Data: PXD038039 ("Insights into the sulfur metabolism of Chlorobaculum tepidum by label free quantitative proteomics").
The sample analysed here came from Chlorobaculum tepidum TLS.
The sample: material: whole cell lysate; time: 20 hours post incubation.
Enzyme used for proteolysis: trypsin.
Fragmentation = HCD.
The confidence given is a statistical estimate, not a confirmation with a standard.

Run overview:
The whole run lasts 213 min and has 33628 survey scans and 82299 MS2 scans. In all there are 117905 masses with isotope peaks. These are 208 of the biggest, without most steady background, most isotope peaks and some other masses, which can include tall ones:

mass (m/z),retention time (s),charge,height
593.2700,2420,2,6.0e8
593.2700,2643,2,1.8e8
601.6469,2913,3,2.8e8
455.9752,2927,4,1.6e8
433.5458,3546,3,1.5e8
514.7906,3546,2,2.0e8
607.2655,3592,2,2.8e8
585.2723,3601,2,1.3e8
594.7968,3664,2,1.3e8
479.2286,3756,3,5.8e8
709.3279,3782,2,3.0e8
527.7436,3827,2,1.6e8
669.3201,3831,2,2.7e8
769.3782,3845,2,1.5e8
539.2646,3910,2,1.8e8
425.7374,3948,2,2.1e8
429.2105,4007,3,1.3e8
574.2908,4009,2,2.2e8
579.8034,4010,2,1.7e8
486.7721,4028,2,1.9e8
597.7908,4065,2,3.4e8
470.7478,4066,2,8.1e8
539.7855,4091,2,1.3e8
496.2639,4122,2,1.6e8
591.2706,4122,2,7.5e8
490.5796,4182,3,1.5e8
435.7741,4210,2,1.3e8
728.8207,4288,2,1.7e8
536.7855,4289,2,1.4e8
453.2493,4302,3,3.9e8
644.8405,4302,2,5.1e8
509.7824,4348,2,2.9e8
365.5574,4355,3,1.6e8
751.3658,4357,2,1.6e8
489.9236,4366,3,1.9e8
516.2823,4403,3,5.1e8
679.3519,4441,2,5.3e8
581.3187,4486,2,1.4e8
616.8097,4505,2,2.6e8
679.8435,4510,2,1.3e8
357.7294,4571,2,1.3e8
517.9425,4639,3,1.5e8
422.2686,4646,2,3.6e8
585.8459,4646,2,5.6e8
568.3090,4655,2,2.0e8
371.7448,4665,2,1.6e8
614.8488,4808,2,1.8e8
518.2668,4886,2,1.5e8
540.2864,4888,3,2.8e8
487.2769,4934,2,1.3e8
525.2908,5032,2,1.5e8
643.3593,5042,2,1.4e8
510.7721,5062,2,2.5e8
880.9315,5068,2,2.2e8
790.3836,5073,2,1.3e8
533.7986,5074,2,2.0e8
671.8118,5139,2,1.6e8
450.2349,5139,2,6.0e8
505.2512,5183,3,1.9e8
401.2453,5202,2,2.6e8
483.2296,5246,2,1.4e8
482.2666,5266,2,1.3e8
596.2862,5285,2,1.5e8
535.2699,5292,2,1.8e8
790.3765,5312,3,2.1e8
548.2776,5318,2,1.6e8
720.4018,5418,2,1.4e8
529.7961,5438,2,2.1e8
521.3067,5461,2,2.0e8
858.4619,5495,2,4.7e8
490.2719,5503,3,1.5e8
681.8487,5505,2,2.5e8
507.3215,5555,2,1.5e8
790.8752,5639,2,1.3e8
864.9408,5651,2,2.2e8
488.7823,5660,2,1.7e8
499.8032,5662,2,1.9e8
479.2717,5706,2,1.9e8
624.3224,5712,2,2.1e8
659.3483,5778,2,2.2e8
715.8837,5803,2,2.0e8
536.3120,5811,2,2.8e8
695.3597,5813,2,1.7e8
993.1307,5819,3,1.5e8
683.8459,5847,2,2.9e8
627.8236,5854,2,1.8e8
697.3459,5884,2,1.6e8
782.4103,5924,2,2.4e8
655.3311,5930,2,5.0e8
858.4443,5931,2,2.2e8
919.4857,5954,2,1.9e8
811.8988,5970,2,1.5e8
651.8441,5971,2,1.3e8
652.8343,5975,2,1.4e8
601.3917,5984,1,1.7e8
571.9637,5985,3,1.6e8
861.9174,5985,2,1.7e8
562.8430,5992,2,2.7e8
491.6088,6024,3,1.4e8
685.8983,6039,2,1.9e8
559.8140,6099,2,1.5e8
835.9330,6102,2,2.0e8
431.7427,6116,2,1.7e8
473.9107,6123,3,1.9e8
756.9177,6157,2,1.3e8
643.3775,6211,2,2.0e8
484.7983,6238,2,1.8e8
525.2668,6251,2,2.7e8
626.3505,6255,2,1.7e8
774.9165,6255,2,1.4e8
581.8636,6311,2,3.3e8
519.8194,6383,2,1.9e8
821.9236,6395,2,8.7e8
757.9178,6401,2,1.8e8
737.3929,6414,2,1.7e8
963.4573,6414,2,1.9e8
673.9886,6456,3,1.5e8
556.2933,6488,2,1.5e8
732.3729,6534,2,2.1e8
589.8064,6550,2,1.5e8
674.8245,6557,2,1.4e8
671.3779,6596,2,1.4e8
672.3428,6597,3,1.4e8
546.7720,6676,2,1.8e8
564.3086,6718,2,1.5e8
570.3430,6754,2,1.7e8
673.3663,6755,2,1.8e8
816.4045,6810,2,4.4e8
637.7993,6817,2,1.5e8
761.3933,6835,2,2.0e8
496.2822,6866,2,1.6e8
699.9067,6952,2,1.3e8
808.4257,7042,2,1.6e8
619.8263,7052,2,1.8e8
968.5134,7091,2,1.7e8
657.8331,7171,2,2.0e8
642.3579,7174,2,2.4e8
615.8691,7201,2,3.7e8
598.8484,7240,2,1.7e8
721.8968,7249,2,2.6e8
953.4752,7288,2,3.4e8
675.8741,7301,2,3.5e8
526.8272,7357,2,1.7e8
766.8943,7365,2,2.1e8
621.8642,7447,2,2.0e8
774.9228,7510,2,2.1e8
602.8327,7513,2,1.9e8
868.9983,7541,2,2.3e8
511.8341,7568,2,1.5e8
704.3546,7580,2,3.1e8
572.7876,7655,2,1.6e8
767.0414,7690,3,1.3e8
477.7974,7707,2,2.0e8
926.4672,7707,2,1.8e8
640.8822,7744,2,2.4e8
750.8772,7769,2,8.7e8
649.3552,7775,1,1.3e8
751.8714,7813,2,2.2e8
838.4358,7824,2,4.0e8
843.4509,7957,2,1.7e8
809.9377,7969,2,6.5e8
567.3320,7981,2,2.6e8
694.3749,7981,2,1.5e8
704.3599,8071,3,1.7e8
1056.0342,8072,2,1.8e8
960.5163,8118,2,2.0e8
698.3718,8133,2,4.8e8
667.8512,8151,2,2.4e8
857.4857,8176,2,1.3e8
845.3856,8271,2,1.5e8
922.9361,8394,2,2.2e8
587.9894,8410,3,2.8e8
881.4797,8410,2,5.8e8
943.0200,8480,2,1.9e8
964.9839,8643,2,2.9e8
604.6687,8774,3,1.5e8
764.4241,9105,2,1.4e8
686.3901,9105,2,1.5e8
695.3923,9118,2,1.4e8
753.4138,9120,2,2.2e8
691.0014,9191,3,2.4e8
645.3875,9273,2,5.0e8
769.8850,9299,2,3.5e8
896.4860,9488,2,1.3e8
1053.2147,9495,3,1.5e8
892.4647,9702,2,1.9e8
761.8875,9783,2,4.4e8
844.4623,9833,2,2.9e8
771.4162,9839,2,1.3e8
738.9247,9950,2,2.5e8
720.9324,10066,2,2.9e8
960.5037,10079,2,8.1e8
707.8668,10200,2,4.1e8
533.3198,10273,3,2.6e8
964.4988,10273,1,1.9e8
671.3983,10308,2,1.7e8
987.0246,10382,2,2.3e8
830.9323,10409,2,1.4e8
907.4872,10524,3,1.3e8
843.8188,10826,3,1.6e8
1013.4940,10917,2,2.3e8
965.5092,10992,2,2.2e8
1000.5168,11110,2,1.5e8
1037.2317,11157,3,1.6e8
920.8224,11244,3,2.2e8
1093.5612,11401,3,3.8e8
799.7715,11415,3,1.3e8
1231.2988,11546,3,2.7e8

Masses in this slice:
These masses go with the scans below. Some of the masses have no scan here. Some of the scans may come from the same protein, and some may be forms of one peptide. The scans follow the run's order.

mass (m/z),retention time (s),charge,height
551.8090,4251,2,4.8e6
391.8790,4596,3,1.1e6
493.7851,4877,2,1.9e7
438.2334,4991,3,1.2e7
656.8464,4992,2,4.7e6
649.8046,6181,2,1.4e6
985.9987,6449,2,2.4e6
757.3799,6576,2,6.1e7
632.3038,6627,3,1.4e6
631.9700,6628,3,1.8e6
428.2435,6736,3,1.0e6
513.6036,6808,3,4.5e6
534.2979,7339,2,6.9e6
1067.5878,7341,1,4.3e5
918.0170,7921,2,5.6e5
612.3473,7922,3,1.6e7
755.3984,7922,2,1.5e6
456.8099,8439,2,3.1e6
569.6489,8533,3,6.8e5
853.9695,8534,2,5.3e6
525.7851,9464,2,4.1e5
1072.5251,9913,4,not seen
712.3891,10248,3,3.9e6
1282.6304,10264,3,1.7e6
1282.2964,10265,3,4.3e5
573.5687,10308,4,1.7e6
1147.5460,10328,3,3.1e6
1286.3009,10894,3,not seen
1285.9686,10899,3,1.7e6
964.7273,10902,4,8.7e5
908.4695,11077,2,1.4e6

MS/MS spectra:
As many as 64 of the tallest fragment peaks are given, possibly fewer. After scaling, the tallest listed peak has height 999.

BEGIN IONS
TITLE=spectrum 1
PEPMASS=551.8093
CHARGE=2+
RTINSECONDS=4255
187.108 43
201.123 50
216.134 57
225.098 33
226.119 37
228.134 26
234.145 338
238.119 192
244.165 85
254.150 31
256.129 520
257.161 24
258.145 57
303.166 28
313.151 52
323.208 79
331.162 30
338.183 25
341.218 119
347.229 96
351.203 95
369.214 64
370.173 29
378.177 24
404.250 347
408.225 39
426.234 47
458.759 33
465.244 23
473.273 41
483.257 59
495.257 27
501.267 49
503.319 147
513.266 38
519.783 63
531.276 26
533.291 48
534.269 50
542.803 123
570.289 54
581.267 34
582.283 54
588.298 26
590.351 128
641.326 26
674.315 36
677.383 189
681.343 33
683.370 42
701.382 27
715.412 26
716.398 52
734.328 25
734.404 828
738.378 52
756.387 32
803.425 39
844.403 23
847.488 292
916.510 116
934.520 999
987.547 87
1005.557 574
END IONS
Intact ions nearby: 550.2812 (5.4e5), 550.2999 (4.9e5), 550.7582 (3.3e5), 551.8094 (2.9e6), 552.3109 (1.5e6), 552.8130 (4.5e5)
Proposed peptide: PASLGSSVGISK (0.99)
From: D-alanine--D-alanine ligase (ddl, Q8KCR8)
Annotated peaks:
* 187.11 = int. SV
* 201.12 = int. SL
* 216.13 = y2-H2O
* 228.13 = a3
* 234.15 = y2
* 238.12 = b3-H2O
* 256.13 = b3
* 258.15 = int. SLG
* 331.16 = int. GSSV
* 341.22 = a4
* 347.23 = y3
* 351.20 = b4-H2O
* 369.21 = b4
* 404.25 = y4
* 408.23 = b5-H2O
* 426.23 = b5
* 458.76 = y10-H2O 2+
* 495.26 = b6-H2O
* 503.32 = y5
* 513.27 = b6
* 542.80 = p-H2O 2+
* 582.28 = b7-H2O
* 590.35 = y6
* 677.38 = y7
* 716.40 = y8-H2O
* 734.40 = y8
* 738.38 = b9-H2O
* 756.39 = b9
* 847.49 = y9
* 916.51 = y10-H2O
* 934.52 = y10
* 987.55 = y11-H2O
* 1005.56 = y11

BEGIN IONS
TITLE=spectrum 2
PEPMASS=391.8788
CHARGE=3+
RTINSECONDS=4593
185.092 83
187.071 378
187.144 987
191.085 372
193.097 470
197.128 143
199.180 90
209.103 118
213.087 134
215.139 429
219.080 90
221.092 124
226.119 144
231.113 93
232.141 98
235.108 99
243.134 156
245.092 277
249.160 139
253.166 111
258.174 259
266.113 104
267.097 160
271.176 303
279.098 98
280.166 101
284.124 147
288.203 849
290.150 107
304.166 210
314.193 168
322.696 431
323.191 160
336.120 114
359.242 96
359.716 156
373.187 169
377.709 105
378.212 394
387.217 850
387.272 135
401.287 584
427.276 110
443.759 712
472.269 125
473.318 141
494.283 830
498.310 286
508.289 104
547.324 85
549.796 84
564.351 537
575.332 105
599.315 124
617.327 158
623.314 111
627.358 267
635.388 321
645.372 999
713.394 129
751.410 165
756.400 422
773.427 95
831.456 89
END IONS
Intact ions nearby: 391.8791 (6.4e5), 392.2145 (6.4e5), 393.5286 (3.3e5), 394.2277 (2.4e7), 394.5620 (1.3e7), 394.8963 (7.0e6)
Proposed peptide: GETLEEALRR (0.99)
From: Nudix/MutT family protein (CT1802, Q8KBI5)
Annotated peaks:
* 187.07 = b2
* 258.17 = y4 2+
* 314.19 = y2-NH3
* 322.70 = y5 2+
* 378.21 = y6-H2O 2+
* 387.22 = y6 2+
* 427.28 = y3-NH3
* 443.76 = y7 2+
* 494.28 = y8 2+
* 498.31 = y4-NH3
* 549.80 = y9-H2O 2+
* 627.36 = y5-NH3
* 756.40 = y6-NH3
* 773.43 = y6

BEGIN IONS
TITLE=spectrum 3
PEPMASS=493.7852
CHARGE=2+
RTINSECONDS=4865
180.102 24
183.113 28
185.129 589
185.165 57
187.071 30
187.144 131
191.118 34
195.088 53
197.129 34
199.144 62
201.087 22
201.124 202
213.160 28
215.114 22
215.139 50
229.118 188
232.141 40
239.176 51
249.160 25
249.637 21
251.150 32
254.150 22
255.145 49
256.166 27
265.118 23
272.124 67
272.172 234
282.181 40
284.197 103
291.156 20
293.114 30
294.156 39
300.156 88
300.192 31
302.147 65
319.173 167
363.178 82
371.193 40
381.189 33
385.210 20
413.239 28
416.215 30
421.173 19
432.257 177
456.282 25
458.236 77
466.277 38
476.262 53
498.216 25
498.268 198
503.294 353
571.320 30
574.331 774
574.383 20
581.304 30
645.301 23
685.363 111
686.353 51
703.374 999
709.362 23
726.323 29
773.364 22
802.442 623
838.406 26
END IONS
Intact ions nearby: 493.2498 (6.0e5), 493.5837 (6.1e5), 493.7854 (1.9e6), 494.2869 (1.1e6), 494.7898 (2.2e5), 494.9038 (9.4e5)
Proposed peptide: ALVEAAISGR (0.99)
From: D-alanine--D-alanine ligase (ddl, Q8KCR8)
Annotated peaks:
* 183.11 = int. IS-H2O
* 185.13 = b2
* 185.17 = int. LV-CO
* 201.09 = int. EA
* 201.12 = int. IS
* 213.16 = int. LV
* 215.11 = y2-NH3
* 229.12 = int. VE
* 232.14 = y2
* 256.17 = int. AAI
* 272.12 = int. EAA
* 284.20 = b3
* 300.16 = int. VEA
* 302.15 = y3-NH3
* 319.17 = y3
* 371.19 = int. VEAA
* 385.21 = int. EAAI
* 413.24 = b4
* 432.26 = y4
* 503.29 = y5
* 574.33 = y6
* 685.36 = y7-H2O
* 686.35 = y7-NH3
* 703.37 = y7
* 802.44 = y8

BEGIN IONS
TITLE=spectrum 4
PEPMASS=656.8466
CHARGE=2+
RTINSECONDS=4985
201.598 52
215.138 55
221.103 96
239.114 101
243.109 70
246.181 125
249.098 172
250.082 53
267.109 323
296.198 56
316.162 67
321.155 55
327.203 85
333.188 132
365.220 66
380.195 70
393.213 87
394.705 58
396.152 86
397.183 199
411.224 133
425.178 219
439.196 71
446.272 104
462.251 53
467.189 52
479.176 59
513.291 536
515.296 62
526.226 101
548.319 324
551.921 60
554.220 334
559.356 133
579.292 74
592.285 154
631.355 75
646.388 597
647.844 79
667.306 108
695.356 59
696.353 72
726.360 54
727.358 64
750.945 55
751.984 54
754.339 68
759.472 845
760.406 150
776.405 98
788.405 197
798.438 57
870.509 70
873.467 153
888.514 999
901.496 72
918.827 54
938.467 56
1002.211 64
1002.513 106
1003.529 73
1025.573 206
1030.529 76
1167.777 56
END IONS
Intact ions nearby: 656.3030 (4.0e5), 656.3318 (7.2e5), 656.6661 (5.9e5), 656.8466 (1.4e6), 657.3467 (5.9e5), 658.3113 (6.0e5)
Proposed peptide: SAEHEISIISAR (0.99)
From: D-alanine--D-alanine ligase (ddl, Q8KCR8)
Annotated peaks:
* 239.11 = int. EH-CO
* 249.10 = int. EH-H2O
* 267.11 = int. EH
* 316.16 = y3-NH3
* 333.19 = y3
* 380.20 = int. HEI
* 396.15 = int. EHE
* 397.18 = a4
* 425.18 = b4
* 446.27 = y4
* 467.19 = int. AEHE
* 513.29 = y9 2+
* 526.23 = a5
* 554.22 = b5
* 559.36 = y5
* 646.39 = y6
* 647.84 = p-H2O 2+
* 667.31 = b6
* 754.34 = b7
* 759.47 = y7
* 870.51 = y8-H2O
* 888.51 = y8
* 1025.57 = y9
Likely interfering peptide: SGYQRPVIEGGQM[+15.9949]PIYR/3 at m/z 656.33, with y4 548.32, b5 592.29, y5 695.36, b7 788.41, b8 901.50, b9 1030.53

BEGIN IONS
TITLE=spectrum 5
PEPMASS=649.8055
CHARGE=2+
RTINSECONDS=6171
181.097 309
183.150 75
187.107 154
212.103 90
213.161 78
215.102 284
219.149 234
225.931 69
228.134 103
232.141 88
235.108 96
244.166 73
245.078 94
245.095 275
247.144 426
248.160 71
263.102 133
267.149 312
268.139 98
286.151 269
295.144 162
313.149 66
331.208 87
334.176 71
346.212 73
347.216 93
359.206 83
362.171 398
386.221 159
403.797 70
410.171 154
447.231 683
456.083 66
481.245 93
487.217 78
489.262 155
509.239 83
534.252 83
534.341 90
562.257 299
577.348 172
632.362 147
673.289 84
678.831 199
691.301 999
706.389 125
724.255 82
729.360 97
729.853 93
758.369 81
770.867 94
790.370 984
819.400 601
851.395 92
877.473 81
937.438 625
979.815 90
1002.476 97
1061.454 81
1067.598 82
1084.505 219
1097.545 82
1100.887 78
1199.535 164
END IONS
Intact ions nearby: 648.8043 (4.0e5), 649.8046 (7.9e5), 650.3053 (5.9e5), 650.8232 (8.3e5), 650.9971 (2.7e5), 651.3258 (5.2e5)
Proposed peptide: VDFFVEN[+0.9840]GTNR (0.98)
From: D-alanine--D-alanine ligase (ddl, Q8KCR8)
Annotated peaks:
* 187.11 = a2
* 215.10 = b2
* 219.15 = int. FV-CO
* 235.11 = int. DF-CO
* 245.08 = int. EN[+0.9840]
* 247.14 = int. FV
* 263.10 = int. DF
* 267.15 = int. FF-CO
* 295.14 = int. FF
* 334.18 = a3
* 362.17 = b3
* 410.17 = int. DFF
* 447.23 = y4
* 481.25 = a4
* 509.24 = b4
* 562.26 = y5
* 673.29 = y6-H2O
* 691.30 = y6
* 790.37 = y7
* 937.44 = y8
* 1084.51 = y9
* 1199.54 = y10

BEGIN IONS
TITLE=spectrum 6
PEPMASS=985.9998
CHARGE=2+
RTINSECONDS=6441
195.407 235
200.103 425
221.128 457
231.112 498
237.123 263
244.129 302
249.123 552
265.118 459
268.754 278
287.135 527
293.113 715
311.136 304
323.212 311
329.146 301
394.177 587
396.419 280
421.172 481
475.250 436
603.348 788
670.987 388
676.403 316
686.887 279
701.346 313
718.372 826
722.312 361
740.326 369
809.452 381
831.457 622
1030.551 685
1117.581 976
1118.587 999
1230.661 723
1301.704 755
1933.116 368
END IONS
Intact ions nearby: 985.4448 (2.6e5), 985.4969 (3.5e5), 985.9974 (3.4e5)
Proposed peptide: FTYEQALSAQIDKAQEK picked at isotope +1 (0.99)
From: Alpha oxoglutarate ferredoxin oxidoreductase, beta subunit (CT0162, Q8KG08)
Annotated peaks:
* 200.10 = int. QA
* 221.13 = a2
* 231.11 = b2-H2O
* 237.12 = int. TY-CO
* 244.13 = int. DK
* 249.12 = b2
* 265.12 = int. TY
* 287.14 = int. SAQ
* 293.11 = int. YE
* 311.14 = int. EQA-H2O
* 329.15 = int. EQA
* 394.18 = b3-H2O
* 421.17 = int. YEQ
* 475.25 = y4
* 603.35 = y5
* 701.35 = y6-NH3
* 718.37 = y6
* 722.31 = b6-H2O
* 740.33 = b6
* 831.46 = y7
* 1030.55 = y9
* 1117.58 = y10
* 1118.59 = y10 13C
* 1230.66 = y11
* 1301.70 = y12

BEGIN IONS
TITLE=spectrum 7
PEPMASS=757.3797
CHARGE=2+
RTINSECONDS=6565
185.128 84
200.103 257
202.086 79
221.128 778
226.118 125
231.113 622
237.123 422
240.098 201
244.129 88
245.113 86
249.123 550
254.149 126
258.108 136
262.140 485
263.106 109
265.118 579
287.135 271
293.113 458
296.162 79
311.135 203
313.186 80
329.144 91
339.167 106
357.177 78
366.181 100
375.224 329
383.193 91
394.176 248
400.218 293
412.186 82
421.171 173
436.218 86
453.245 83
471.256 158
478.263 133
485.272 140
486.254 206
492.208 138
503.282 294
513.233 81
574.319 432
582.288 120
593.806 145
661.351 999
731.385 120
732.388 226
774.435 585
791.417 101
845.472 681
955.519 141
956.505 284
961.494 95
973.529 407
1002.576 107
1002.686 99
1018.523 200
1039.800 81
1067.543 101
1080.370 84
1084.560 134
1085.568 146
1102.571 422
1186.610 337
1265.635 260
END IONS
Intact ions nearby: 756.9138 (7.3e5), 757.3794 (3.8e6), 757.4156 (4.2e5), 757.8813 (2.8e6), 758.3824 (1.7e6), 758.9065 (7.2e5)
Proposed peptide: FTYEQALSAQIDK (0.99)
From: Alpha oxoglutarate ferredoxin oxidoreductase, beta subunit (CT0162, Q8KG08)
Annotated peaks:
* 185.13 = int. AL
* 200.10 = int. QA
* 221.13 = a2
* 231.11 = b2-H2O
* 237.12 = int. TY-CO
* 240.10 = int. EQ-H2O
* 244.13 = y2-H2O
* 245.11 = y2-NH3
* 249.12 = b2
* 258.11 = int. EQ
* 262.14 = y2
* 265.12 = int. TY
* 287.14 = int. SAQ
* 293.11 = int. YE
* 311.14 = int. EQA-H2O
* 313.19 = int. QAL
* 329.14 = int. EQA
* 357.18 = int. QID
* 375.22 = y3
* 394.18 = b3-H2O
* 400.22 = int. QALS
* 412.19 = b3
* 421.17 = int. YEQ
* 478.26 = y9-H2O 2+
* 485.27 = y4-H2O
* 486.25 = y4-NH3
* 492.21 = int. YEQA
* 503.28 = y4
* 574.32 = y5
* 661.35 = y6
* 774.44 = y7
* 845.47 = y8
* 955.52 = y9-H2O
* 956.51 = y9-NH3
* 973.53 = y9
* 1084.56 = y10-H2O
* 1085.57 = y10-H2O 13C
* 1102.57 = y10
* 1265.64 = y11

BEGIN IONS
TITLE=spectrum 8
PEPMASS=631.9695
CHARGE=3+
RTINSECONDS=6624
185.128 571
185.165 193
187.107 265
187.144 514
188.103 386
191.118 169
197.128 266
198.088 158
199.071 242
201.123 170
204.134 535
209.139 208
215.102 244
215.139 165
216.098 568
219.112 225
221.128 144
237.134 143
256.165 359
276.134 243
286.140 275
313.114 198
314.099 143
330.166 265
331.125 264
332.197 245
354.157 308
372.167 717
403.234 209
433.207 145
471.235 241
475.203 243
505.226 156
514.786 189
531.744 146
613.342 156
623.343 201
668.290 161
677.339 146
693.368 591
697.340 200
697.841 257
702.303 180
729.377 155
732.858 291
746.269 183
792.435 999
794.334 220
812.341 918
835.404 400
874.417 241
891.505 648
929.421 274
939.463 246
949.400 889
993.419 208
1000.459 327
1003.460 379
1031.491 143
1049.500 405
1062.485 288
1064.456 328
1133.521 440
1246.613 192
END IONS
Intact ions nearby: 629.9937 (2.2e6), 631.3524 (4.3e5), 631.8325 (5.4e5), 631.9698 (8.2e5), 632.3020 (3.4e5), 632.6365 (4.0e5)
Proposed peptide: NTDVAFIALHGSYGEDGK (0.99)
From: D-alanine--D-alanine ligase (ddl, Q8KCR8)
Annotated peaks:
* 187.11 = y2-NH3
* 188.10 = a2
* 198.09 = b2-H2O
* 199.07 = b2-NH3
* 204.13 = y2
* 216.10 = b2
* 286.14 = int. DVA
* 313.11 = b3-H2O
* 314.10 = b3-NH3
* 331.13 = b3
* 332.20 = int. AFI
* 403.23 = int. AFIA
* 433.21 = int. DVAF
* 475.20 = y9 2+
* 505.23 = y5
* 531.74 = y10 2+
* 668.29 = y6
* 697.34 = y13 2+
* 697.84 = y13 2+ 13C
* 732.86 = y14 2+
* 794.33 = y8-H2O
* 812.34 = y8
* 949.40 = y9
* 1062.49 = y10
* 1133.52 = y11
* 1246.61 = y12
Likely interfering peptide: SFHVVSAGFGVR/2 at m/z 631.84, with b3 372.17, b4 471.24, y7 693.37, y8 792.44, y9 891.51

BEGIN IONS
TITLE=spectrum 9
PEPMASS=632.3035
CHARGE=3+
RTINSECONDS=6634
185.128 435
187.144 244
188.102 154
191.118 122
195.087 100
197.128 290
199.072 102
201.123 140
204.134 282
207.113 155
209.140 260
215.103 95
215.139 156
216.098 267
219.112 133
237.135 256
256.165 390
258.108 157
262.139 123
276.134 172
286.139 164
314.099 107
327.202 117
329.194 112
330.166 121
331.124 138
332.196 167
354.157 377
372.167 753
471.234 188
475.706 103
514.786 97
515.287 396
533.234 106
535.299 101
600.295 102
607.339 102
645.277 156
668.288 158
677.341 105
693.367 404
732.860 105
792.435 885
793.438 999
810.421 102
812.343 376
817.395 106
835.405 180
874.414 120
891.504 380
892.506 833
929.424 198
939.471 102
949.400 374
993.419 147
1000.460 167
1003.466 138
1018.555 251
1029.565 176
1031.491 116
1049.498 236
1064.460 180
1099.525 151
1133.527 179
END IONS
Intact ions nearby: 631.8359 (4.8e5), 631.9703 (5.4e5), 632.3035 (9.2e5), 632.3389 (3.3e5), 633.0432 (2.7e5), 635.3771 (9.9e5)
Proposed peptide: NTDVAFIALHGSYGEDGK picked at isotope +1 (0.99)
From: D-alanine--D-alanine ligase (ddl, Q8KCR8)
Annotated peaks:
* 188.10 = a2
* 199.07 = b2-NH3
* 204.13 = y2
* 216.10 = b2
* 314.10 = b3-NH3
* 331.12 = b3
* 668.29 = y6
* 732.86 = y14 2+
* 812.34 = y8
* 949.40 = y9
* 1133.53 = y11

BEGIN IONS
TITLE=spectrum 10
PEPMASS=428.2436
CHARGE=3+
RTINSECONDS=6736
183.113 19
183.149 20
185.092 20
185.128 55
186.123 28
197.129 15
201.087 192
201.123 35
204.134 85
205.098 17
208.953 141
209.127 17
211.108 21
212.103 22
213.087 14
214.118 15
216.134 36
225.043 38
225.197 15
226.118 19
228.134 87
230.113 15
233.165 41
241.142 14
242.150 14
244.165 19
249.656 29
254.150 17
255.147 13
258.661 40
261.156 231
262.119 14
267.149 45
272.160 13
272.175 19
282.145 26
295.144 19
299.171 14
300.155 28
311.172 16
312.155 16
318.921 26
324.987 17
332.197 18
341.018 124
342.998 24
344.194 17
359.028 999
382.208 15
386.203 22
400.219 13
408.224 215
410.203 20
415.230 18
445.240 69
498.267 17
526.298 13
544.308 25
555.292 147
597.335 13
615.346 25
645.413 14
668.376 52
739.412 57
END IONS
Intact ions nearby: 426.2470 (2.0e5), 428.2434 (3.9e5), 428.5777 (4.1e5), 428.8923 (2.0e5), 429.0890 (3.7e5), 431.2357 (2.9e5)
Proposed peptide: SKQTVALFFGGK (0.99)
From: D-alanine--D-alanine ligase (ddl, Q8KCR8)
Annotated peaks:
* 186.12 = y2-H2O
* 204.13 = y2
* 214.12 = b4-H2O 2+
* 216.13 = b2
* 254.15 = int. TVA-H2O
* 261.16 = y3
* 262.12 = int. FGG
* 272.16 = int. TVA
* 299.17 = b6-H2O 2+
* 332.20 = int. ALF
* 344.19 = b3
* 400.22 = int. QTVA
* 408.22 = y4
* 445.24 = b4
* 526.30 = b5-H2O
* 544.31 = b5
* 555.29 = y5
* 597.34 = b6-H2O
* 615.35 = b6
* 668.38 = y6
* 739.41 = y7

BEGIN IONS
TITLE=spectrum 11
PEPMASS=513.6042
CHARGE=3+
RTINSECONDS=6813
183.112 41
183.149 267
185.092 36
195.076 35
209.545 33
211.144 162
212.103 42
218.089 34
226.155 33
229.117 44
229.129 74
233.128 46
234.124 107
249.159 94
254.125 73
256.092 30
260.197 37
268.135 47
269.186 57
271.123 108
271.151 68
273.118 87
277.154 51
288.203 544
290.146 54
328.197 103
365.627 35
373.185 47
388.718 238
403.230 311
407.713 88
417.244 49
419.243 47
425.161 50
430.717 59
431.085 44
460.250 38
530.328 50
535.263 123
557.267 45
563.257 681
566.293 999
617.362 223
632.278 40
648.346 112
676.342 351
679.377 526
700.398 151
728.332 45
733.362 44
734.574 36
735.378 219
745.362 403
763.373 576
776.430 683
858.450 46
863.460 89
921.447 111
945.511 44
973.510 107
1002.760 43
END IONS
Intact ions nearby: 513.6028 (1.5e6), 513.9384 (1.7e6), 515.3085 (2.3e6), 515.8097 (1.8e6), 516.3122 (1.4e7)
Proposed peptide: NRYELSPLYIDR (0.99)
From: D-alanine--D-alanine ligase (ddl, Q8KCR8)
Annotated peaks:
* 183.15 = int. PL-CO
* 185.09 = int. SP
* 211.14 = int. PL
* 229.12 = int. ID
* 249.16 = int. LY-CO
* 254.13 = b2-NH3
* 271.15 = b2
* 273.12 = y2-NH3
* 277.15 = int. LY
* 290.15 = y2
* 373.19 = b6-H2O 2+
* 388.72 = y6 2+
* 403.23 = y3
* 430.72 = b7 2+
* 535.26 = a4
* 563.26 = b4
* 566.29 = y4
* 648.35 = a5
* 676.34 = b5
* 679.38 = y5
* 735.38 = a6
* 745.36 = b6-H2O
* 763.37 = b6
* 776.43 = y6
* 863.46 = y7
* 945.51 = a8
* 973.51 = b8

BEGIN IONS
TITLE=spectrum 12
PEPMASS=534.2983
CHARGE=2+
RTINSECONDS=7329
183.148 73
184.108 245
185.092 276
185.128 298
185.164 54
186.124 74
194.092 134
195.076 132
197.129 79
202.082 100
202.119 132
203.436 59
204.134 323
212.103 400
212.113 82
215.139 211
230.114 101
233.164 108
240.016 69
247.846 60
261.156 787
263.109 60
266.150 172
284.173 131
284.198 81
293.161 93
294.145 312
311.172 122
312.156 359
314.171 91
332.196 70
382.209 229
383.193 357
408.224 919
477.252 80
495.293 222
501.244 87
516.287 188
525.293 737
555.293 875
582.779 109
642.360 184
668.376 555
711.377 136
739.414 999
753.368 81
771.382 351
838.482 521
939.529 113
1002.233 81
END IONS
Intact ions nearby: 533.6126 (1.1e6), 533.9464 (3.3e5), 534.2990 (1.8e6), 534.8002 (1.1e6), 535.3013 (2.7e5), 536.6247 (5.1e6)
Compared with scan 10, the neutral mass is about 215.13 Da lighter. Shared peaks include that scan's y2, y3, y4, y5, y6 and y7. Moved by the same mass: that scan's b4 to 230.11 (b2 here).
Proposed peptide: QTVALFFGGK (0.99)
From: D-alanine--D-alanine ligase (ddl, Q8KCR8)
Annotated peaks:
* 185.13 = int. AL
* 186.12 = y2-H2O
* 202.12 = a2
* 204.13 = y2
* 212.10 = b2-H2O
* 230.11 = b2
* 261.16 = y3
* 284.20 = int. VAL
* 311.17 = b3-H2O
* 312.16 = b3-NH3
* 332.20 = int. ALF
* 382.21 = b4-H2O
* 383.19 = b4-NH3
* 408.22 = y4
* 495.29 = b5-H2O
* 525.29 = p-H2O 2+
* 555.29 = y5
* 642.36 = b6-H2O
* 668.38 = y6
* 739.41 = y7
* 838.48 = y8
* 939.53 = y9

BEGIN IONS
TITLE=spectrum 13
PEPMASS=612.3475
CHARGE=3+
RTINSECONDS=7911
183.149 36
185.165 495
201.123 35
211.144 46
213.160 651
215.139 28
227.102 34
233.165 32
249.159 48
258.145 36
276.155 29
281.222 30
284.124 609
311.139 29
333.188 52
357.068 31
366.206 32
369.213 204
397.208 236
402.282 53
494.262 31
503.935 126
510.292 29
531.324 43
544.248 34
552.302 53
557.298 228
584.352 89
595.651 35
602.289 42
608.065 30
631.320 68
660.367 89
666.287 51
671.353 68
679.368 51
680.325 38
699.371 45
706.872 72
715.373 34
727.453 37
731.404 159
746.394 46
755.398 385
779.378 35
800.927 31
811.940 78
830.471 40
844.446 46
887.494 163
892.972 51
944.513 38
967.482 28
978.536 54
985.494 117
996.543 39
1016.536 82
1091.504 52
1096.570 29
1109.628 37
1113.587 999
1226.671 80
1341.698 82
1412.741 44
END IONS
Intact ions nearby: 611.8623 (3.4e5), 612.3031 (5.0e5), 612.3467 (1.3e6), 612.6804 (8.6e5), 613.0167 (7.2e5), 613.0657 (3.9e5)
Proposed peptide: IVIPADLPEGVAEEVRK (0.99)
From: D-alanine--D-alanine ligase (ddl, Q8KCR8)
Annotated peaks:
* 183.15 = int. IP-CO
* 185.17 = a2
* 211.14 = int. IP
* 213.16 = b2
* 227.10 = int. PE
* 284.12 = int. PAD
* 366.21 = y6 2+
* 397.21 = int. IPAD
* 402.28 = y3
* 494.26 = int. PADLP
* 503.94 = y14 3+
* 531.32 = y4
* 557.30 = y10 2+
* 660.37 = y5
* 671.35 = y12 2+
* 706.87 = y13 2+
* 731.40 = y6
* 746.39 = y14-H2O 2+
* 755.40 = y14 2+
* 811.94 = y15 2+
* 830.47 = y7
* 887.49 = y8
* 1016.54 = y9
* 1096.57 = y10-NH3
* 1113.59 = y10
* 1226.67 = y11
* 1341.70 = y12
* 1412.74 = y13

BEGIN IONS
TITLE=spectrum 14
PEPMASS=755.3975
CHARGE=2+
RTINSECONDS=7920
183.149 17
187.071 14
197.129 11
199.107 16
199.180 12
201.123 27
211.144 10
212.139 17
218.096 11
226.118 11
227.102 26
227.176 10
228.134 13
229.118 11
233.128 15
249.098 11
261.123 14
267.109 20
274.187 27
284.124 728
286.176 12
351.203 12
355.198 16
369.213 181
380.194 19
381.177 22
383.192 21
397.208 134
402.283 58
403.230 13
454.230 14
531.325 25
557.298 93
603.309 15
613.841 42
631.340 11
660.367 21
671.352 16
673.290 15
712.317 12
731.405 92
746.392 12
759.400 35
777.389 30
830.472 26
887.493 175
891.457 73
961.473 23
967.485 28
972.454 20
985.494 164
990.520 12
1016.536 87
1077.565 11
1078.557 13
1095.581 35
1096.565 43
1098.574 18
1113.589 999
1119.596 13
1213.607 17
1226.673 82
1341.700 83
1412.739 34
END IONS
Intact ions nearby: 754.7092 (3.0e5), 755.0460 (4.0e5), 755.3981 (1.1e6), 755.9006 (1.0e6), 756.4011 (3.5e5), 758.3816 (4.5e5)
Against scan 13, the neutral mass is about 325.24 Da lighter. The two peak together, so the shorter may have broken off the longer in the ion source. Recurring here: scan 13's y8, y9, y10, y10 2+, y11, y12, y12 2+ and y13.
Proposed peptide: PADLPEGVAEEVRK (0.99)
From: D-alanine--D-alanine ligase (ddl, Q8KCR8)
Annotated peaks:
* 183.15 = int. LP-CO
* 187.07 = int. AD
* 199.11 = int. PE-CO
* 201.12 = int. DL-CO
* 211.14 = int. LP
* 227.10 = int. PE
* 228.13 = int. GVA
* 229.12 = int. DL
* 284.12 = b3
* 369.21 = a4
* 383.19 = int. PEGV
* 397.21 = b4
* 402.28 = y3
* 454.23 = int. PEGVA
* 531.33 = y4
* 557.30 = y10 2+
* 613.84 = y11 2+
* 660.37 = y5
* 671.35 = y12 2+
* 731.41 = y6
* 746.39 = p-H2O 2+
* 830.47 = y7
* 887.49 = y8
* 1016.54 = y9
* 1095.58 = y10-H2O
* 1096.57 = y10-NH3
* 1113.59 = y10
* 1226.67 = y11
* 1341.70 = y12
* 1412.74 = y13

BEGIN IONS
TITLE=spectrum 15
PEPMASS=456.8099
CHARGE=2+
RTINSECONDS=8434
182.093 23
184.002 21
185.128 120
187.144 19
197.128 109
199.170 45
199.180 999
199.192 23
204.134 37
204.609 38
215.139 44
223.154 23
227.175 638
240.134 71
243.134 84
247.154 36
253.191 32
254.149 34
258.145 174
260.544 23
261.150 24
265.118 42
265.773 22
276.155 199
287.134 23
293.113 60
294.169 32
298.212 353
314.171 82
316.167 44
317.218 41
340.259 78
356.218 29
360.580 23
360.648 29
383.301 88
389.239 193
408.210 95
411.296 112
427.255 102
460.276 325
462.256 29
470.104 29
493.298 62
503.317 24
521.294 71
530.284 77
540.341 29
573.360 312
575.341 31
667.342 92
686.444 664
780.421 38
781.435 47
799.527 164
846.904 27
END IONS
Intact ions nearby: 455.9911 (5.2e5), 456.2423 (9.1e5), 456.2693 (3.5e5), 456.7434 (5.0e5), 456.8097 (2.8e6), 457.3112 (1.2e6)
Proposed peptide: LLLLALEK (0.95)
From: D-alanine--D-alanine ligase (ddl, Q8KCR8)
Annotated peaks:
* 185.13 = int. LA
* 199.18 = a2
* 215.14 = int. LE-CO
* 227.18 = b2
* 243.13 = int. LE
* 258.15 = y2-H2O
* 276.16 = y2
* 298.21 = int. LLA
* 314.17 = int. ALE
* 340.26 = b3
* 389.24 = y3
* 411.30 = int. LLLA
* 427.26 = int. LALE
* 460.28 = y4
* 573.36 = y5
* 686.44 = y6
* 799.53 = y7

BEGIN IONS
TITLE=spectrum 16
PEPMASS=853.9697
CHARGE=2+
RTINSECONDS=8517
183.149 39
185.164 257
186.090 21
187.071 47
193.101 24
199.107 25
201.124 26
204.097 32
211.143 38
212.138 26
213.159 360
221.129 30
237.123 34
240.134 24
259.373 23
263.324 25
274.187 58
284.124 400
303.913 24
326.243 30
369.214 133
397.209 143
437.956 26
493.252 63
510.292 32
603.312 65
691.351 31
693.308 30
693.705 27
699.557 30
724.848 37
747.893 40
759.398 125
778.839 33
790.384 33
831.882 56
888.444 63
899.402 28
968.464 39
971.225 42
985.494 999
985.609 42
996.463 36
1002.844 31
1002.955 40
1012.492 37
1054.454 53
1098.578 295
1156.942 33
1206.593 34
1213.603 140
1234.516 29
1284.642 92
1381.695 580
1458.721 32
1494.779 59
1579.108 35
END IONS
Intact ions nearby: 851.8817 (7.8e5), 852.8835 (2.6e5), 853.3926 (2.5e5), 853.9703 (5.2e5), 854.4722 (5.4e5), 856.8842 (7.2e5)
Against scan 13, the neutral mass is about 128.10 Da lighter. Shared peaks include that scan's b2. Shifted by that mass: that scan's y3 to 274.19 (y2 here), y6 to 603.31 (y5 here), y8 to 759.40 (y7 here), y9 to 888.44 (y8 here), y10 to 985.49 (y9 here).
Proposed peptide: IVIPADLPEGVAEEVR (0.99)
From: D-alanine--D-alanine ligase (ddl, Q8KCR8)
Annotated peaks:
* 183.15 = int. IP-CO
* 185.16 = a2
* 187.07 = int. AD
* 211.14 = int. IP
* 213.16 = b2
* 274.19 = y2
* 284.12 = int. PAD
* 326.24 = b3
* 397.21 = int. IPAD
* 493.25 = y9 2+
* 603.31 = y5
* 691.35 = y13 2+
* 747.89 = y14 2+
* 759.40 = y7
* 888.44 = y8
* 968.46 = y9-NH3
* 985.49 = y9
* 1098.58 = y10
* 1213.60 = y11
* 1284.64 = y12
* 1381.70 = y13
* 1494.78 = y14

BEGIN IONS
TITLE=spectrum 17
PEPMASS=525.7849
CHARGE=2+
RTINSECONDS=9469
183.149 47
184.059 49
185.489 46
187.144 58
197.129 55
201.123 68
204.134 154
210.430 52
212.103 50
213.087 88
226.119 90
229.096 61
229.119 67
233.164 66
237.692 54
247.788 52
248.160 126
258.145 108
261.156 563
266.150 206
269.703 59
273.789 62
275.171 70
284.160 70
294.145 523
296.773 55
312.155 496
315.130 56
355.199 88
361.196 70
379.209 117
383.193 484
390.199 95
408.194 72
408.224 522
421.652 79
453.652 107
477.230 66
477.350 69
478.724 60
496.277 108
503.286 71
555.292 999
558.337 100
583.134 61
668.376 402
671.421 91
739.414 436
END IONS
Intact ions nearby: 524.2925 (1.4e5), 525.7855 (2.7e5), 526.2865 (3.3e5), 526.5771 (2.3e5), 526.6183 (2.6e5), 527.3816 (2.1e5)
Relative to scan 12, this peptide measures about 17.03 Da lighter. Recurring here: scan 12's y2, y3, y4, y5, y6 and y7. Shifted by that mass: scan 12's b2 to 213.09.
Proposed peptide: [-17.0265]-QTVALFFGGK (0.99)
From: D-alanine--D-alanine ligase (ddl, Q8KCR8)
Annotated peaks:
* 201.12 = int. TV
* 204.13 = y2
* 213.09 = b2
* 261.16 = y3
* 284.16 = a3
* 294.15 = b3-H2O
* 312.16 = b3
* 355.20 = a4
* 383.19 = b4
* 408.22 = y4
* 496.28 = b5
* 555.29 = y5
* 668.38 = y6
* 739.41 = y7

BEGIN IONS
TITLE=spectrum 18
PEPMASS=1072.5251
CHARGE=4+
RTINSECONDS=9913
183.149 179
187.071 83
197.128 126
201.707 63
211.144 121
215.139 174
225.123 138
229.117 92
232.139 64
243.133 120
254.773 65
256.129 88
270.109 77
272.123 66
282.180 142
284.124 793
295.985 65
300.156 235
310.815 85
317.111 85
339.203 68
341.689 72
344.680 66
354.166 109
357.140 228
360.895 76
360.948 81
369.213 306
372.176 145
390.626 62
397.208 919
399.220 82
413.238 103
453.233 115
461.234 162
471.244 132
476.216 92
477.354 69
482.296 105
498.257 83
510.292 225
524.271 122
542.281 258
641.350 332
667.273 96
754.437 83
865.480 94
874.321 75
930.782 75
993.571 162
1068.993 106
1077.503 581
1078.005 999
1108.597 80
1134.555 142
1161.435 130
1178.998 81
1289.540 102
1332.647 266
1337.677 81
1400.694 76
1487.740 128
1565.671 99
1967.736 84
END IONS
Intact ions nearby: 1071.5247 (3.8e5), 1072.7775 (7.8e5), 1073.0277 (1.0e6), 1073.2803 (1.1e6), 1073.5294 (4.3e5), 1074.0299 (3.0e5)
Proposed peptide: EIEVAVLGNSDPLASEPGEIIPGSDFYSYEDKYIKNEAK (0.90)
From: D-alanine--D-alanine ligase (ddl, Q8KCR8)
Annotated peaks:
* 215.14 = a2
* 225.12 = b2-H2O
* 243.13 = b2
* 282.18 = int. PLA
* 284.12 = int. EPG
* 300.16 = int. EVA
* 317.11 = int. NSD
* 354.17 = b3-H2O
* 357.14 = int. PGSD
* 369.21 = int. PLAS
* 372.18 = b3
* 397.21 = int. DPLA
* 399.22 = int. EVAV
* 413.24 = int. IEVA
* 453.23 = b4-H2O
* 461.23 = y4
* 471.24 = b4
* 498.26 = int. PLASE
* 510.29 = int. PGEII
* 524.27 = b5-H2O
* 542.28 = b5
* 641.35 = b6
* 667.27 = int. PGSDFY
* 754.44 = b7
* 865.48 = y7
* 993.57 = y8
* 1068.99 = y18-NH3 2+
* 1077.50 = y18 2+
* 1078.01 = y18 2+ 13C
* 1108.60 = y9
* 1400.69 = y11
* 1487.74 = y12

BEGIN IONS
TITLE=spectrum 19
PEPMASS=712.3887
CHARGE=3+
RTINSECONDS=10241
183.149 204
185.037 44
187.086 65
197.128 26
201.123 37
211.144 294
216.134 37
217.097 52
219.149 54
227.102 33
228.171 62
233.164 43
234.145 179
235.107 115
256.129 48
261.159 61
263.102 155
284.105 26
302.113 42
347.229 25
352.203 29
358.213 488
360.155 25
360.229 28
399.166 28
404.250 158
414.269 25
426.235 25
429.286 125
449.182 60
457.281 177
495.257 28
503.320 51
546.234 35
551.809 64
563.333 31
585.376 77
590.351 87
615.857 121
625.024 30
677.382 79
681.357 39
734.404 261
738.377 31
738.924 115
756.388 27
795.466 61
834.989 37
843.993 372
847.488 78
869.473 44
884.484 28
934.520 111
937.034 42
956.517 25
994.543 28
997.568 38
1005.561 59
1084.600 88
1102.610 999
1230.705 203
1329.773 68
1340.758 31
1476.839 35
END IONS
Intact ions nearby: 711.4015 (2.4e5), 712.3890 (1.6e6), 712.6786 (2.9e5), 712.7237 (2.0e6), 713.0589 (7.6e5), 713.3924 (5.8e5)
Compared with scan 1, this peptide measures about 1032.54 Da heavier. Shared peaks include scan 1's y4, y5, y6, y7, y8, y9, y10 and y11.
Proposed peptide: FDWPLFVKPASLGSSVGISK (0.99)
From: D-alanine--D-alanine ligase (ddl, Q8KCR8)
Annotated peaks:
* 183.15 = int. PL-CO
* 201.12 = int. SL
* 211.14 = int. PL
* 216.13 = y2-H2O
* 228.17 = int. VK
* 233.16 = int. LF-CO
* 234.15 = y2
* 235.11 = a2
* 256.13 = int. PAS
* 261.16 = int. LF
* 263.10 = b2
* 302.11 = int. DW
* 347.23 = y3
* 358.21 = int. PLF
* 360.23 = int. LFV
* 399.17 = int. DWP
* 404.25 = y4
* 426.24 = int. PASLG
* 449.18 = b3
* 457.28 = int. PLFV
* 503.32 = y5
* 546.23 = b4
* 551.81 = y12 2+
* 585.38 = int. PLFVK
* 590.35 = y6
* 615.86 = y13 2+
* 625.02 = y18 3+
* 677.38 = y7
* 734.40 = y8
* 738.92 = y15 2+
* 795.47 = y16 2+
* 834.99 = y17-H2O 2+
* 843.99 = y17 2+
* 847.49 = y9
* 934.52 = y10
* 937.03 = y18 2+
* 994.54 = y19 2+
* 1005.56 = y11
* 1084.60 = y12-H2O
* 1102.61 = y12
* 1230.71 = y13
* 1329.77 = y14
* 1476.84 = y15

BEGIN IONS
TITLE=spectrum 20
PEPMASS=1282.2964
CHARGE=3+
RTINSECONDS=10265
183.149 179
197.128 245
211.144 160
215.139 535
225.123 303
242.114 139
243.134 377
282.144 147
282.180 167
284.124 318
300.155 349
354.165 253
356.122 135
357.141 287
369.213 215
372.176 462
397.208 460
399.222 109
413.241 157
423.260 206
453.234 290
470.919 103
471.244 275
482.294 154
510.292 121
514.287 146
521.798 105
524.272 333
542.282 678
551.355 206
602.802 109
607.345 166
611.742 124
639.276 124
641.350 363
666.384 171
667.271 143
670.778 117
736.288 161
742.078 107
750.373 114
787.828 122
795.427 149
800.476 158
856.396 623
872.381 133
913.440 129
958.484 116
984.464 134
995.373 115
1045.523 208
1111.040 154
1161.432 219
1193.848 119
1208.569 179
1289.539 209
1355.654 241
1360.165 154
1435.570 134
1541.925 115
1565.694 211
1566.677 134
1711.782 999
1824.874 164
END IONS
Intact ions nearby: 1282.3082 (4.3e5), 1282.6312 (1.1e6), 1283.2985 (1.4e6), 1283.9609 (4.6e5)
Against scan 18, this peptide measures about 442.20 Da lighter. Shared peaks include that scan's b2, b3, b4, b5 and b6. Shifted by that mass, divided by the ion's charge: that scan's y8 to 551.36 (y4 here), y9 to 666.38 (y5 here), y11 to 958.48 (y7 here), y12 to 1045.52 (y8 here), y18 2+ to 856.40 (y14 2+ here).
Proposed peptide: EIEVAVLGNSDPLASEPGEIIPGSDFYSYEDKYIK (0.90)
From: D-alanine--D-alanine ligase (ddl, Q8KCR8)
Annotated peaks:
* 183.15 = int. PL-CO
* 211.14 = int. PL
* 215.14 = a2
* 225.12 = b2-H2O
* 242.11 = int. PGS
* 243.13 = b2
* 282.14 = int. EVA-H2O
* 282.18 = int. PLA
* 284.12 = int. EPG
* 300.16 = int. EVA
* 354.17 = b3-H2O
* 357.14 = int. PGSD
* 369.21 = int. PLAS
* 372.18 = b3
* 397.21 = int. DPLA
* 399.22 = int. EVAV
* 413.24 = int. IEVA
* 423.26 = y3
* 453.23 = b4-H2O
* 471.24 = b4
* 510.29 = int. PGEII
* 514.29 = a5
* 524.27 = b5-H2O
* 542.28 = b5
* 551.36 = y4
* 607.35 = int. PGEIIP
* 641.35 = b6
* 666.38 = y5
* 667.27 = int. PGSDFY
* 795.43 = y6
* 856.40 = y14 2+
* 958.48 = y7
* 1045.52 = y8
* 1111.04 = y19 2+
* 1355.65 = y10
* 1711.78 = y14
* 1824.87 = y15

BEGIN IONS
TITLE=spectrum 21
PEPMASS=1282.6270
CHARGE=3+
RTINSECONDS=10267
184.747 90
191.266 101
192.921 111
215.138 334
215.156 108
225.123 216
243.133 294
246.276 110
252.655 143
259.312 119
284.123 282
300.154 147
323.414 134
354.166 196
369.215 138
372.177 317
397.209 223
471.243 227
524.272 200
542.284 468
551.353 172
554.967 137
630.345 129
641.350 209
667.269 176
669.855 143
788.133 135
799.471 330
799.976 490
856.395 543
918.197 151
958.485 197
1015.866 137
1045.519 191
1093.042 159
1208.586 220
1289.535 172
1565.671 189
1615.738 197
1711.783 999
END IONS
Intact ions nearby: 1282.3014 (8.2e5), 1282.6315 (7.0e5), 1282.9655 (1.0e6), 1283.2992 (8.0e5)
Proposed peptide: EIEVAVLGNSDPLASEPGEIIPGSDFYSYEDKYIK picked at isotope +1 (0.80) or EIEVAVLGN[+0.9840]SDPLASEPGEIIPGSDFYSYEDKYIK (0.05)
The 1 Da shift has two readings: isotope or deamidation.
From: D-alanine--D-alanine ligase (ddl, Q8KCR8)
Annotated peaks (top candidate):
* 215.14 = a2
* 225.12 = b2-H2O
* 243.13 = b2
* 284.12 = int. EPG
* 300.15 = int. EVA
* 354.17 = b3-H2O
* 369.22 = int. PLAS
* 372.18 = b3
* 397.21 = int. DPLA
* 471.24 = b4
* 524.27 = b5-H2O
* 542.28 = b5
* 551.35 = y4
* 641.35 = b6
* 667.27 = int. PGSDFY
* 856.40 = y14 2+
* 958.49 = y7
* 1045.52 = y8
* 1208.59 = y9
* 1711.78 = y14

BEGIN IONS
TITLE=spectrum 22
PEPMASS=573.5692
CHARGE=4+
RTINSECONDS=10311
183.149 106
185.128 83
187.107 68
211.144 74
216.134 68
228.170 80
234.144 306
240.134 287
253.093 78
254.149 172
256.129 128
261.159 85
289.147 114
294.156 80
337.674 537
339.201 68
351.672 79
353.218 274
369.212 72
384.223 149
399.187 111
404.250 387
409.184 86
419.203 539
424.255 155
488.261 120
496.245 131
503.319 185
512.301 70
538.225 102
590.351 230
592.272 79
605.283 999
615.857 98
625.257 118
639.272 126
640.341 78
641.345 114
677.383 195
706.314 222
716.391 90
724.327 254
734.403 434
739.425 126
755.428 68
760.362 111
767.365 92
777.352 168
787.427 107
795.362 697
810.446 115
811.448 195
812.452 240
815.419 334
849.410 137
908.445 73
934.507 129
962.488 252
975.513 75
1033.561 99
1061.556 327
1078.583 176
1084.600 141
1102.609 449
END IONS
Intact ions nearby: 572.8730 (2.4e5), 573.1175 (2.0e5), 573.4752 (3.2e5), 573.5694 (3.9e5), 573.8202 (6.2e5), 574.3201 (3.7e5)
Compared with scan 19, this peptide measures about 156.10 Da heavier. The peaks in common include scan 19's y2, y4, y5, y6, y7, y8, y12 and y13 2+. Shifted by that mass: that scan's b2 to 419.20 (b3 here), b3 to 605.28 (b4 here).
Proposed peptide: RFDWPLFVKPASLGSSVGISK (0.99)
From: D-alanine--D-alanine ligase (ddl, Q8KCR8)
Annotated peaks:
* 183.15 = int. PL-CO
* 187.11 = int. SV
* 211.14 = int. PL
* 216.13 = y2-H2O
* 228.17 = int. VK
* 234.14 = y2
* 256.13 = int. PAS
* 261.16 = int. LF
* 351.67 = b5 2+
* 369.21 = int. PASL
* 384.22 = int. KPAS
* 404.25 = y4
* 419.20 = b3
* 503.32 = y5
* 590.35 = y6
* 605.28 = b4
* 615.86 = y13 2+
* 677.38 = y7
* 716.39 = y8-H2O
* 734.40 = y8
* 787.43 = a6
* 815.42 = b6
* 962.49 = b7
* 1033.56 = a8
* 1061.56 = b8
* 1084.60 = y12-H2O
* 1102.61 = y12

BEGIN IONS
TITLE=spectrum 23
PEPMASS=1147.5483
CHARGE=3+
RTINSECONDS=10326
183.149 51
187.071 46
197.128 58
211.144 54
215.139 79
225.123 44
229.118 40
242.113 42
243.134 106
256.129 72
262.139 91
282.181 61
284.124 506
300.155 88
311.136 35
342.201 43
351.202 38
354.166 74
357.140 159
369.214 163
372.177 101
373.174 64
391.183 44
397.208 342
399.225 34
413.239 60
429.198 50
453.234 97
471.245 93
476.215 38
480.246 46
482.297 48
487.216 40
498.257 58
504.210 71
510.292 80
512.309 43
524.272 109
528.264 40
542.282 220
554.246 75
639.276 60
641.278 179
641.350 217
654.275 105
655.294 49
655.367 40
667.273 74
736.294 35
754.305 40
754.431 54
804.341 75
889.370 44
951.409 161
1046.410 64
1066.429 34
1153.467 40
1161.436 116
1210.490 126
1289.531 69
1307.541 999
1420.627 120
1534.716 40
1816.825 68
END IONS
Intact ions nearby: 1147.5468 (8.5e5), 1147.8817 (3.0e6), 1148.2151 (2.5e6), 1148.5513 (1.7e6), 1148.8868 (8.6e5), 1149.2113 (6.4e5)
Compared with scan 20, the neutral mass is about 404.24 Da lighter. Recurring here: that scan's b2, b3, b4, b5 and b6. Moved by the same mass: scan 20's y5 to 262.14 (y2 here), y6 to 391.18 (y3 here), y7 to 554.25 (y4 here), y8 to 641.28 (y5 here), y10 to 951.41 (y7 here).
Proposed peptide: EIEVAVLGNSDPLASEPGEIIPGSDFYSYEDK (0.99)
From: D-alanine--D-alanine ligase (ddl, Q8KCR8)
Annotated peaks:
* 183.15 = int. PL-CO
* 187.07 = int. GE
* 211.14 = int. PL
* 215.14 = a2
* 225.12 = b2-H2O
* 229.12 = int. EV
* 242.11 = int. PGS
* 243.13 = b2
* 262.14 = y2
* 282.18 = int. PLA
* 284.12 = int. EPG
* 300.16 = int. EVA
* 342.20 = int. IEV
* 354.17 = b3-H2O
* 357.14 = int. PGSD
* 369.21 = int. PLAS
* 372.18 = b3
* 373.17 = y3-H2O
* 391.18 = y3
* 397.21 = int. DPLA
* 399.23 = int. EVAV
* 413.24 = int. IEVA
* 453.23 = b4-H2O
* 471.25 = b4
* 498.26 = int. PLASE
* 504.21 = int. PGSDF
* 510.29 = int. PGEII
* 524.27 = b5-H2O
* 542.28 = b5
* 554.25 = y4
* 641.28 = y5
* 641.35 = b6
* 654.28 = y11 2+
* 667.27 = int. PGSDFY
* 754.43 = b7
* 804.34 = y6
* 951.41 = y7
* 1066.43 = y8
* 1153.47 = y9
* 1210.49 = y10
* 1289.53 = y11-H2O
* 1307.54 = y11
* 1420.63 = y12
* 1816.83 = y16

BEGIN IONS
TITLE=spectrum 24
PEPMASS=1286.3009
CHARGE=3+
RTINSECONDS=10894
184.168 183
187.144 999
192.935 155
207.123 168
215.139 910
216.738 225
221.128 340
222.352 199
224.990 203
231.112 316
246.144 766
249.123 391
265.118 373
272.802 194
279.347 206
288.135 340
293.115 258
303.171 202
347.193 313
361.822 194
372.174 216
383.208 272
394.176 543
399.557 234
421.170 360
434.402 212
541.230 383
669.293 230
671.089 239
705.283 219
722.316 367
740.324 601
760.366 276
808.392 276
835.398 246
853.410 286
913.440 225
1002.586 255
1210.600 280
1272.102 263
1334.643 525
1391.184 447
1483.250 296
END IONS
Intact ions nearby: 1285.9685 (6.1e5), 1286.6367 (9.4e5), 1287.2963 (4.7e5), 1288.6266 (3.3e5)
Proposed peptide: FTYEQALSAQIDKAQ[+0.9840]EKGEGTLEELLAGNSTWTIN (0.40) or FTYEQALSAQ[+0.9840]IDKAQEKGEGTLEELLAGNSTWTIN (0.35) or none of these (0.25)
Same sequence; the site is what is uncertain.
From: Alpha oxoglutarate ferredoxin oxidoreductase, beta subunit (CT0162, Q8KG08), if the peptide is right
Annotated peaks (top candidate):
* 187.14 = int. TL-CO
* 215.14 = int. TL
* 221.13 = a2
* 231.11 = b2-H2O
* 246.14 = y2
* 249.12 = b2
* 265.12 = int. TY
* 288.14 = int. TW
* 293.12 = int. YE
* 347.19 = y3
* 372.17 = int. LEE
* 394.18 = b3-H2O
* 421.17 = int. YEQ
* 541.23 = b4
* 669.29 = b5
* 722.32 = b6-H2O
* 740.32 = b6
* 835.40 = y7
* 853.41 = b7
* 1334.64 = b24 2+
* 1391.18 = b25 2+
* 1483.25 = b27 2+

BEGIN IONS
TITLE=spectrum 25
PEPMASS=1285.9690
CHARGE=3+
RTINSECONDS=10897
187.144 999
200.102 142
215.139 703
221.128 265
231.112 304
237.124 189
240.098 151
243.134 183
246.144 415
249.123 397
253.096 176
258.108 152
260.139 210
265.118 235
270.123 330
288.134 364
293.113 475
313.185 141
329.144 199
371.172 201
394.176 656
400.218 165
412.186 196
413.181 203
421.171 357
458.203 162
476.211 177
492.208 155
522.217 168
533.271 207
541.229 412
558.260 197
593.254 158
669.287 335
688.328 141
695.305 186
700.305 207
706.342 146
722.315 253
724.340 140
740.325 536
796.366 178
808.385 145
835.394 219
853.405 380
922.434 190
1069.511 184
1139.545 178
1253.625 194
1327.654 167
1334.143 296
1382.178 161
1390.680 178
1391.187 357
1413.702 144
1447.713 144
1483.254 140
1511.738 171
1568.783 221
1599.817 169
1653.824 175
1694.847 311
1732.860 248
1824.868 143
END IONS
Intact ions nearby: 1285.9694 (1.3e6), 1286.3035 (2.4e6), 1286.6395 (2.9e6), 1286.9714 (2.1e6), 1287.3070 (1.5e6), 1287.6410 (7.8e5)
Proposed peptide: FTYEQALSAQIDKAQEKGEGTLEELLAGNSTWTIN (0.90)
From: Alpha oxoglutarate ferredoxin oxidoreductase, beta subunit (CT0162, Q8KG08)
Annotated peaks:
* 221.13 = a2
* 231.11 = b2-H2O
* 246.14 = y2
* 249.12 = b2
* 313.19 = int. QAL
* 329.14 = int. EQA
* 394.18 = b3-H2O
* 400.22 = int. QALS
* 412.19 = b3
* 421.17 = int. YEQ
* 476.21 = int. STWT
* 492.21 = int. YEQA
* 522.22 = int. TYEQ
* 533.27 = y4
* 541.23 = b4
* 669.29 = b5
* 722.32 = b6-H2O
* 740.33 = b6
* 835.39 = y7
* 853.41 = b7
* 922.43 = b8-H2O
* 1069.51 = b19 2+
* 1139.55 = b10
* 1334.14 = b24 2+
* 1382.18 = b25-NH3 2+
* 1390.68 = b25 2+
* 1391.19 = b25 2+ 13C
* 1447.71 = y13
* 1694.85 = b15

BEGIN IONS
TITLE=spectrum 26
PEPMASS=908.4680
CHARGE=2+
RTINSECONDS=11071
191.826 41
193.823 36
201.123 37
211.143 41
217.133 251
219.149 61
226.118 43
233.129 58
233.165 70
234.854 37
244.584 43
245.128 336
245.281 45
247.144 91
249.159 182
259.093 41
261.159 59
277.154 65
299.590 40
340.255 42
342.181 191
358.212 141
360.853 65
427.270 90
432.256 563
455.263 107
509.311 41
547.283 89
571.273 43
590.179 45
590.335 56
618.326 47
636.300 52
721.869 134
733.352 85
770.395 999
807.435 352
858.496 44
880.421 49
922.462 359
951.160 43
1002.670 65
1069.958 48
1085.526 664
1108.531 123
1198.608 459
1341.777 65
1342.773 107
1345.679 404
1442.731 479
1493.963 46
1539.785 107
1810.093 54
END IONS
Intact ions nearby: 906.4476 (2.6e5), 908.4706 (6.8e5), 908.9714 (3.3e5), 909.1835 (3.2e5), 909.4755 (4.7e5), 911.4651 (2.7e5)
Proposed peptide: LYPPFLYDFIDSGLR (0.99)
From: Nudix/MutT family protein (CT1802, Q8KBI5)
Annotated peaks:
* 217.13 = int. PF-CO
* 233.17 = int. FL-CO
* 245.13 = int. PF
* 249.16 = a2
* 261.16 = int. FL
* 277.15 = b2
* 342.18 = int. PPF
* 358.21 = int. PFL
* 432.26 = y4
* 455.26 = int. PPFL
* 547.28 = y5
* 590.34 = a5
* 618.33 = b5
* 636.30 = int. PFLYD
* 721.87 = y12 2+
* 733.35 = int. PPFLYD
* 770.40 = y13 2+
* 807.44 = y7
* 922.46 = y8
* 1085.53 = y9
* 1198.61 = y10
* 1345.68 = y11
* 1442.73 = y12
* 1539.79 = y13

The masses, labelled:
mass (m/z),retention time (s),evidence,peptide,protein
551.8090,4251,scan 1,PASLGSSVGISK,ddl
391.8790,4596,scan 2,GETLEEALRR,Nudix/MutT family protein (Q8KBI5)
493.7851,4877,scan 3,ALVEAAISGR,ddl
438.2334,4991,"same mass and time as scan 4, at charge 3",SAEHEISIISAR,ddl
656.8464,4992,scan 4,SAEHEISIISAR,ddl
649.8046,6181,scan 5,VDFFVEN[+0.9840]GTNR,ddl
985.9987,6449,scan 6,FTYEQALSAQIDKAQEK picked at isotope +1,"Alpha oxoglutarate ferredoxin oxidoreductase, beta subunit (Q8KG08)"
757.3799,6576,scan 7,FTYEQALSAQIDK,"Alpha oxoglutarate ferredoxin oxidoreductase, beta subunit (Q8KG08)"
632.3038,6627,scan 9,NTDVAFIALHGSYGEDGK picked at isotope +1,ddl
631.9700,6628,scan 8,NTDVAFIALHGSYGEDGK,ddl
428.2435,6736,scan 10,SKQTVALFFGGK,ddl
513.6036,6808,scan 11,NRYELSPLYIDR,ddl
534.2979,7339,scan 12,QTVALFFGGK,ddl
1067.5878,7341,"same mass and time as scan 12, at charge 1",QTVALFFGGK,ddl
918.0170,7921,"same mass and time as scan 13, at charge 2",IVIPADLPEGVAEEVRK,ddl
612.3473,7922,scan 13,IVIPADLPEGVAEEVRK,ddl
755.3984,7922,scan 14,PADLPEGVAEEVRK,ddl
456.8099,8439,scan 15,LLLLALEK,ddl
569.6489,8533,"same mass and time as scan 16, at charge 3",IVIPADLPEGVAEEVR,ddl
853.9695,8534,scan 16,IVIPADLPEGVAEEVR,ddl
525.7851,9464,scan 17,[-17.0265]-QTVALFFGGK,ddl
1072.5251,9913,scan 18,EIEVAVLGNSDPLASEPGEIIPGSDFYSYEDKYIKNEAK,ddl
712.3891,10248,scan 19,FDWPLFVKPASLGSSVGISK,ddl
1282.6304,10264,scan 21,EIEVAVLGNSDPLASEPGEIIPGSDFYSYEDKYIK picked at isotope +1 (uncertain),ddl
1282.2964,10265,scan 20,EIEVAVLGNSDPLASEPGEIIPGSDFYSYEDKYIK,ddl
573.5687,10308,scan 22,RFDWPLFVKPASLGSSVGISK,ddl
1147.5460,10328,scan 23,EIEVAVLGNSDPLASEPGEIIPGSDFYSYEDK,ddl
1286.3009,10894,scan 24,FTYEQALSAQIDKAQ[+0.9840]EKGEGTLEELLAGNSTWTIN (only a guess),"Alpha oxoglutarate ferredoxin oxidoreductase, beta subunit (Q8KG08), if the peptide is right"
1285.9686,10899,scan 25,FTYEQALSAQIDKAQEKGEGTLEELLAGNSTWTIN,"Alpha oxoglutarate ferredoxin oxidoreductase, beta subunit (Q8KG08)"
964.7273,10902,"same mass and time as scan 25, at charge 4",FTYEQALSAQIDKAQEKGEGTLEELLAGNSTWTIN,"Alpha oxoglutarate ferredoxin oxidoreductase, beta subunit (Q8KG08)"
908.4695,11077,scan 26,LYPPFLYDFIDSGLR,Nudix/MutT family protein (Q8KBI5)

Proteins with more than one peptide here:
- Scans 1, 3, 4, 5, 8, 9, 10, 11, 12, 13, 14, 15, 16, 17, 18, 19, 20, 21, 22 and 23: 17 peptides of D-alanine--D-alanine ligase (ddl, Q8KCR8). These scans cover residues 2-25, 34-45, 99-116, 181-201, 222-287, 304-314 and 350-357 of its 364 residues.
- Scans 2 and 26: 2 peptides of Nudix/MutT family protein (CT1802, Q8KBI5). These scans cover residues 16-25 and 107-121 of its 136 residues.
- Scans 6, 7 and 25: 3 peptides of Alpha oxoglutarate ferredoxin oxidoreductase, beta subunit (CT0162, Q8KG08). These scans cover residues 308-342 of its 342 residues. Scan 24 may belong here too.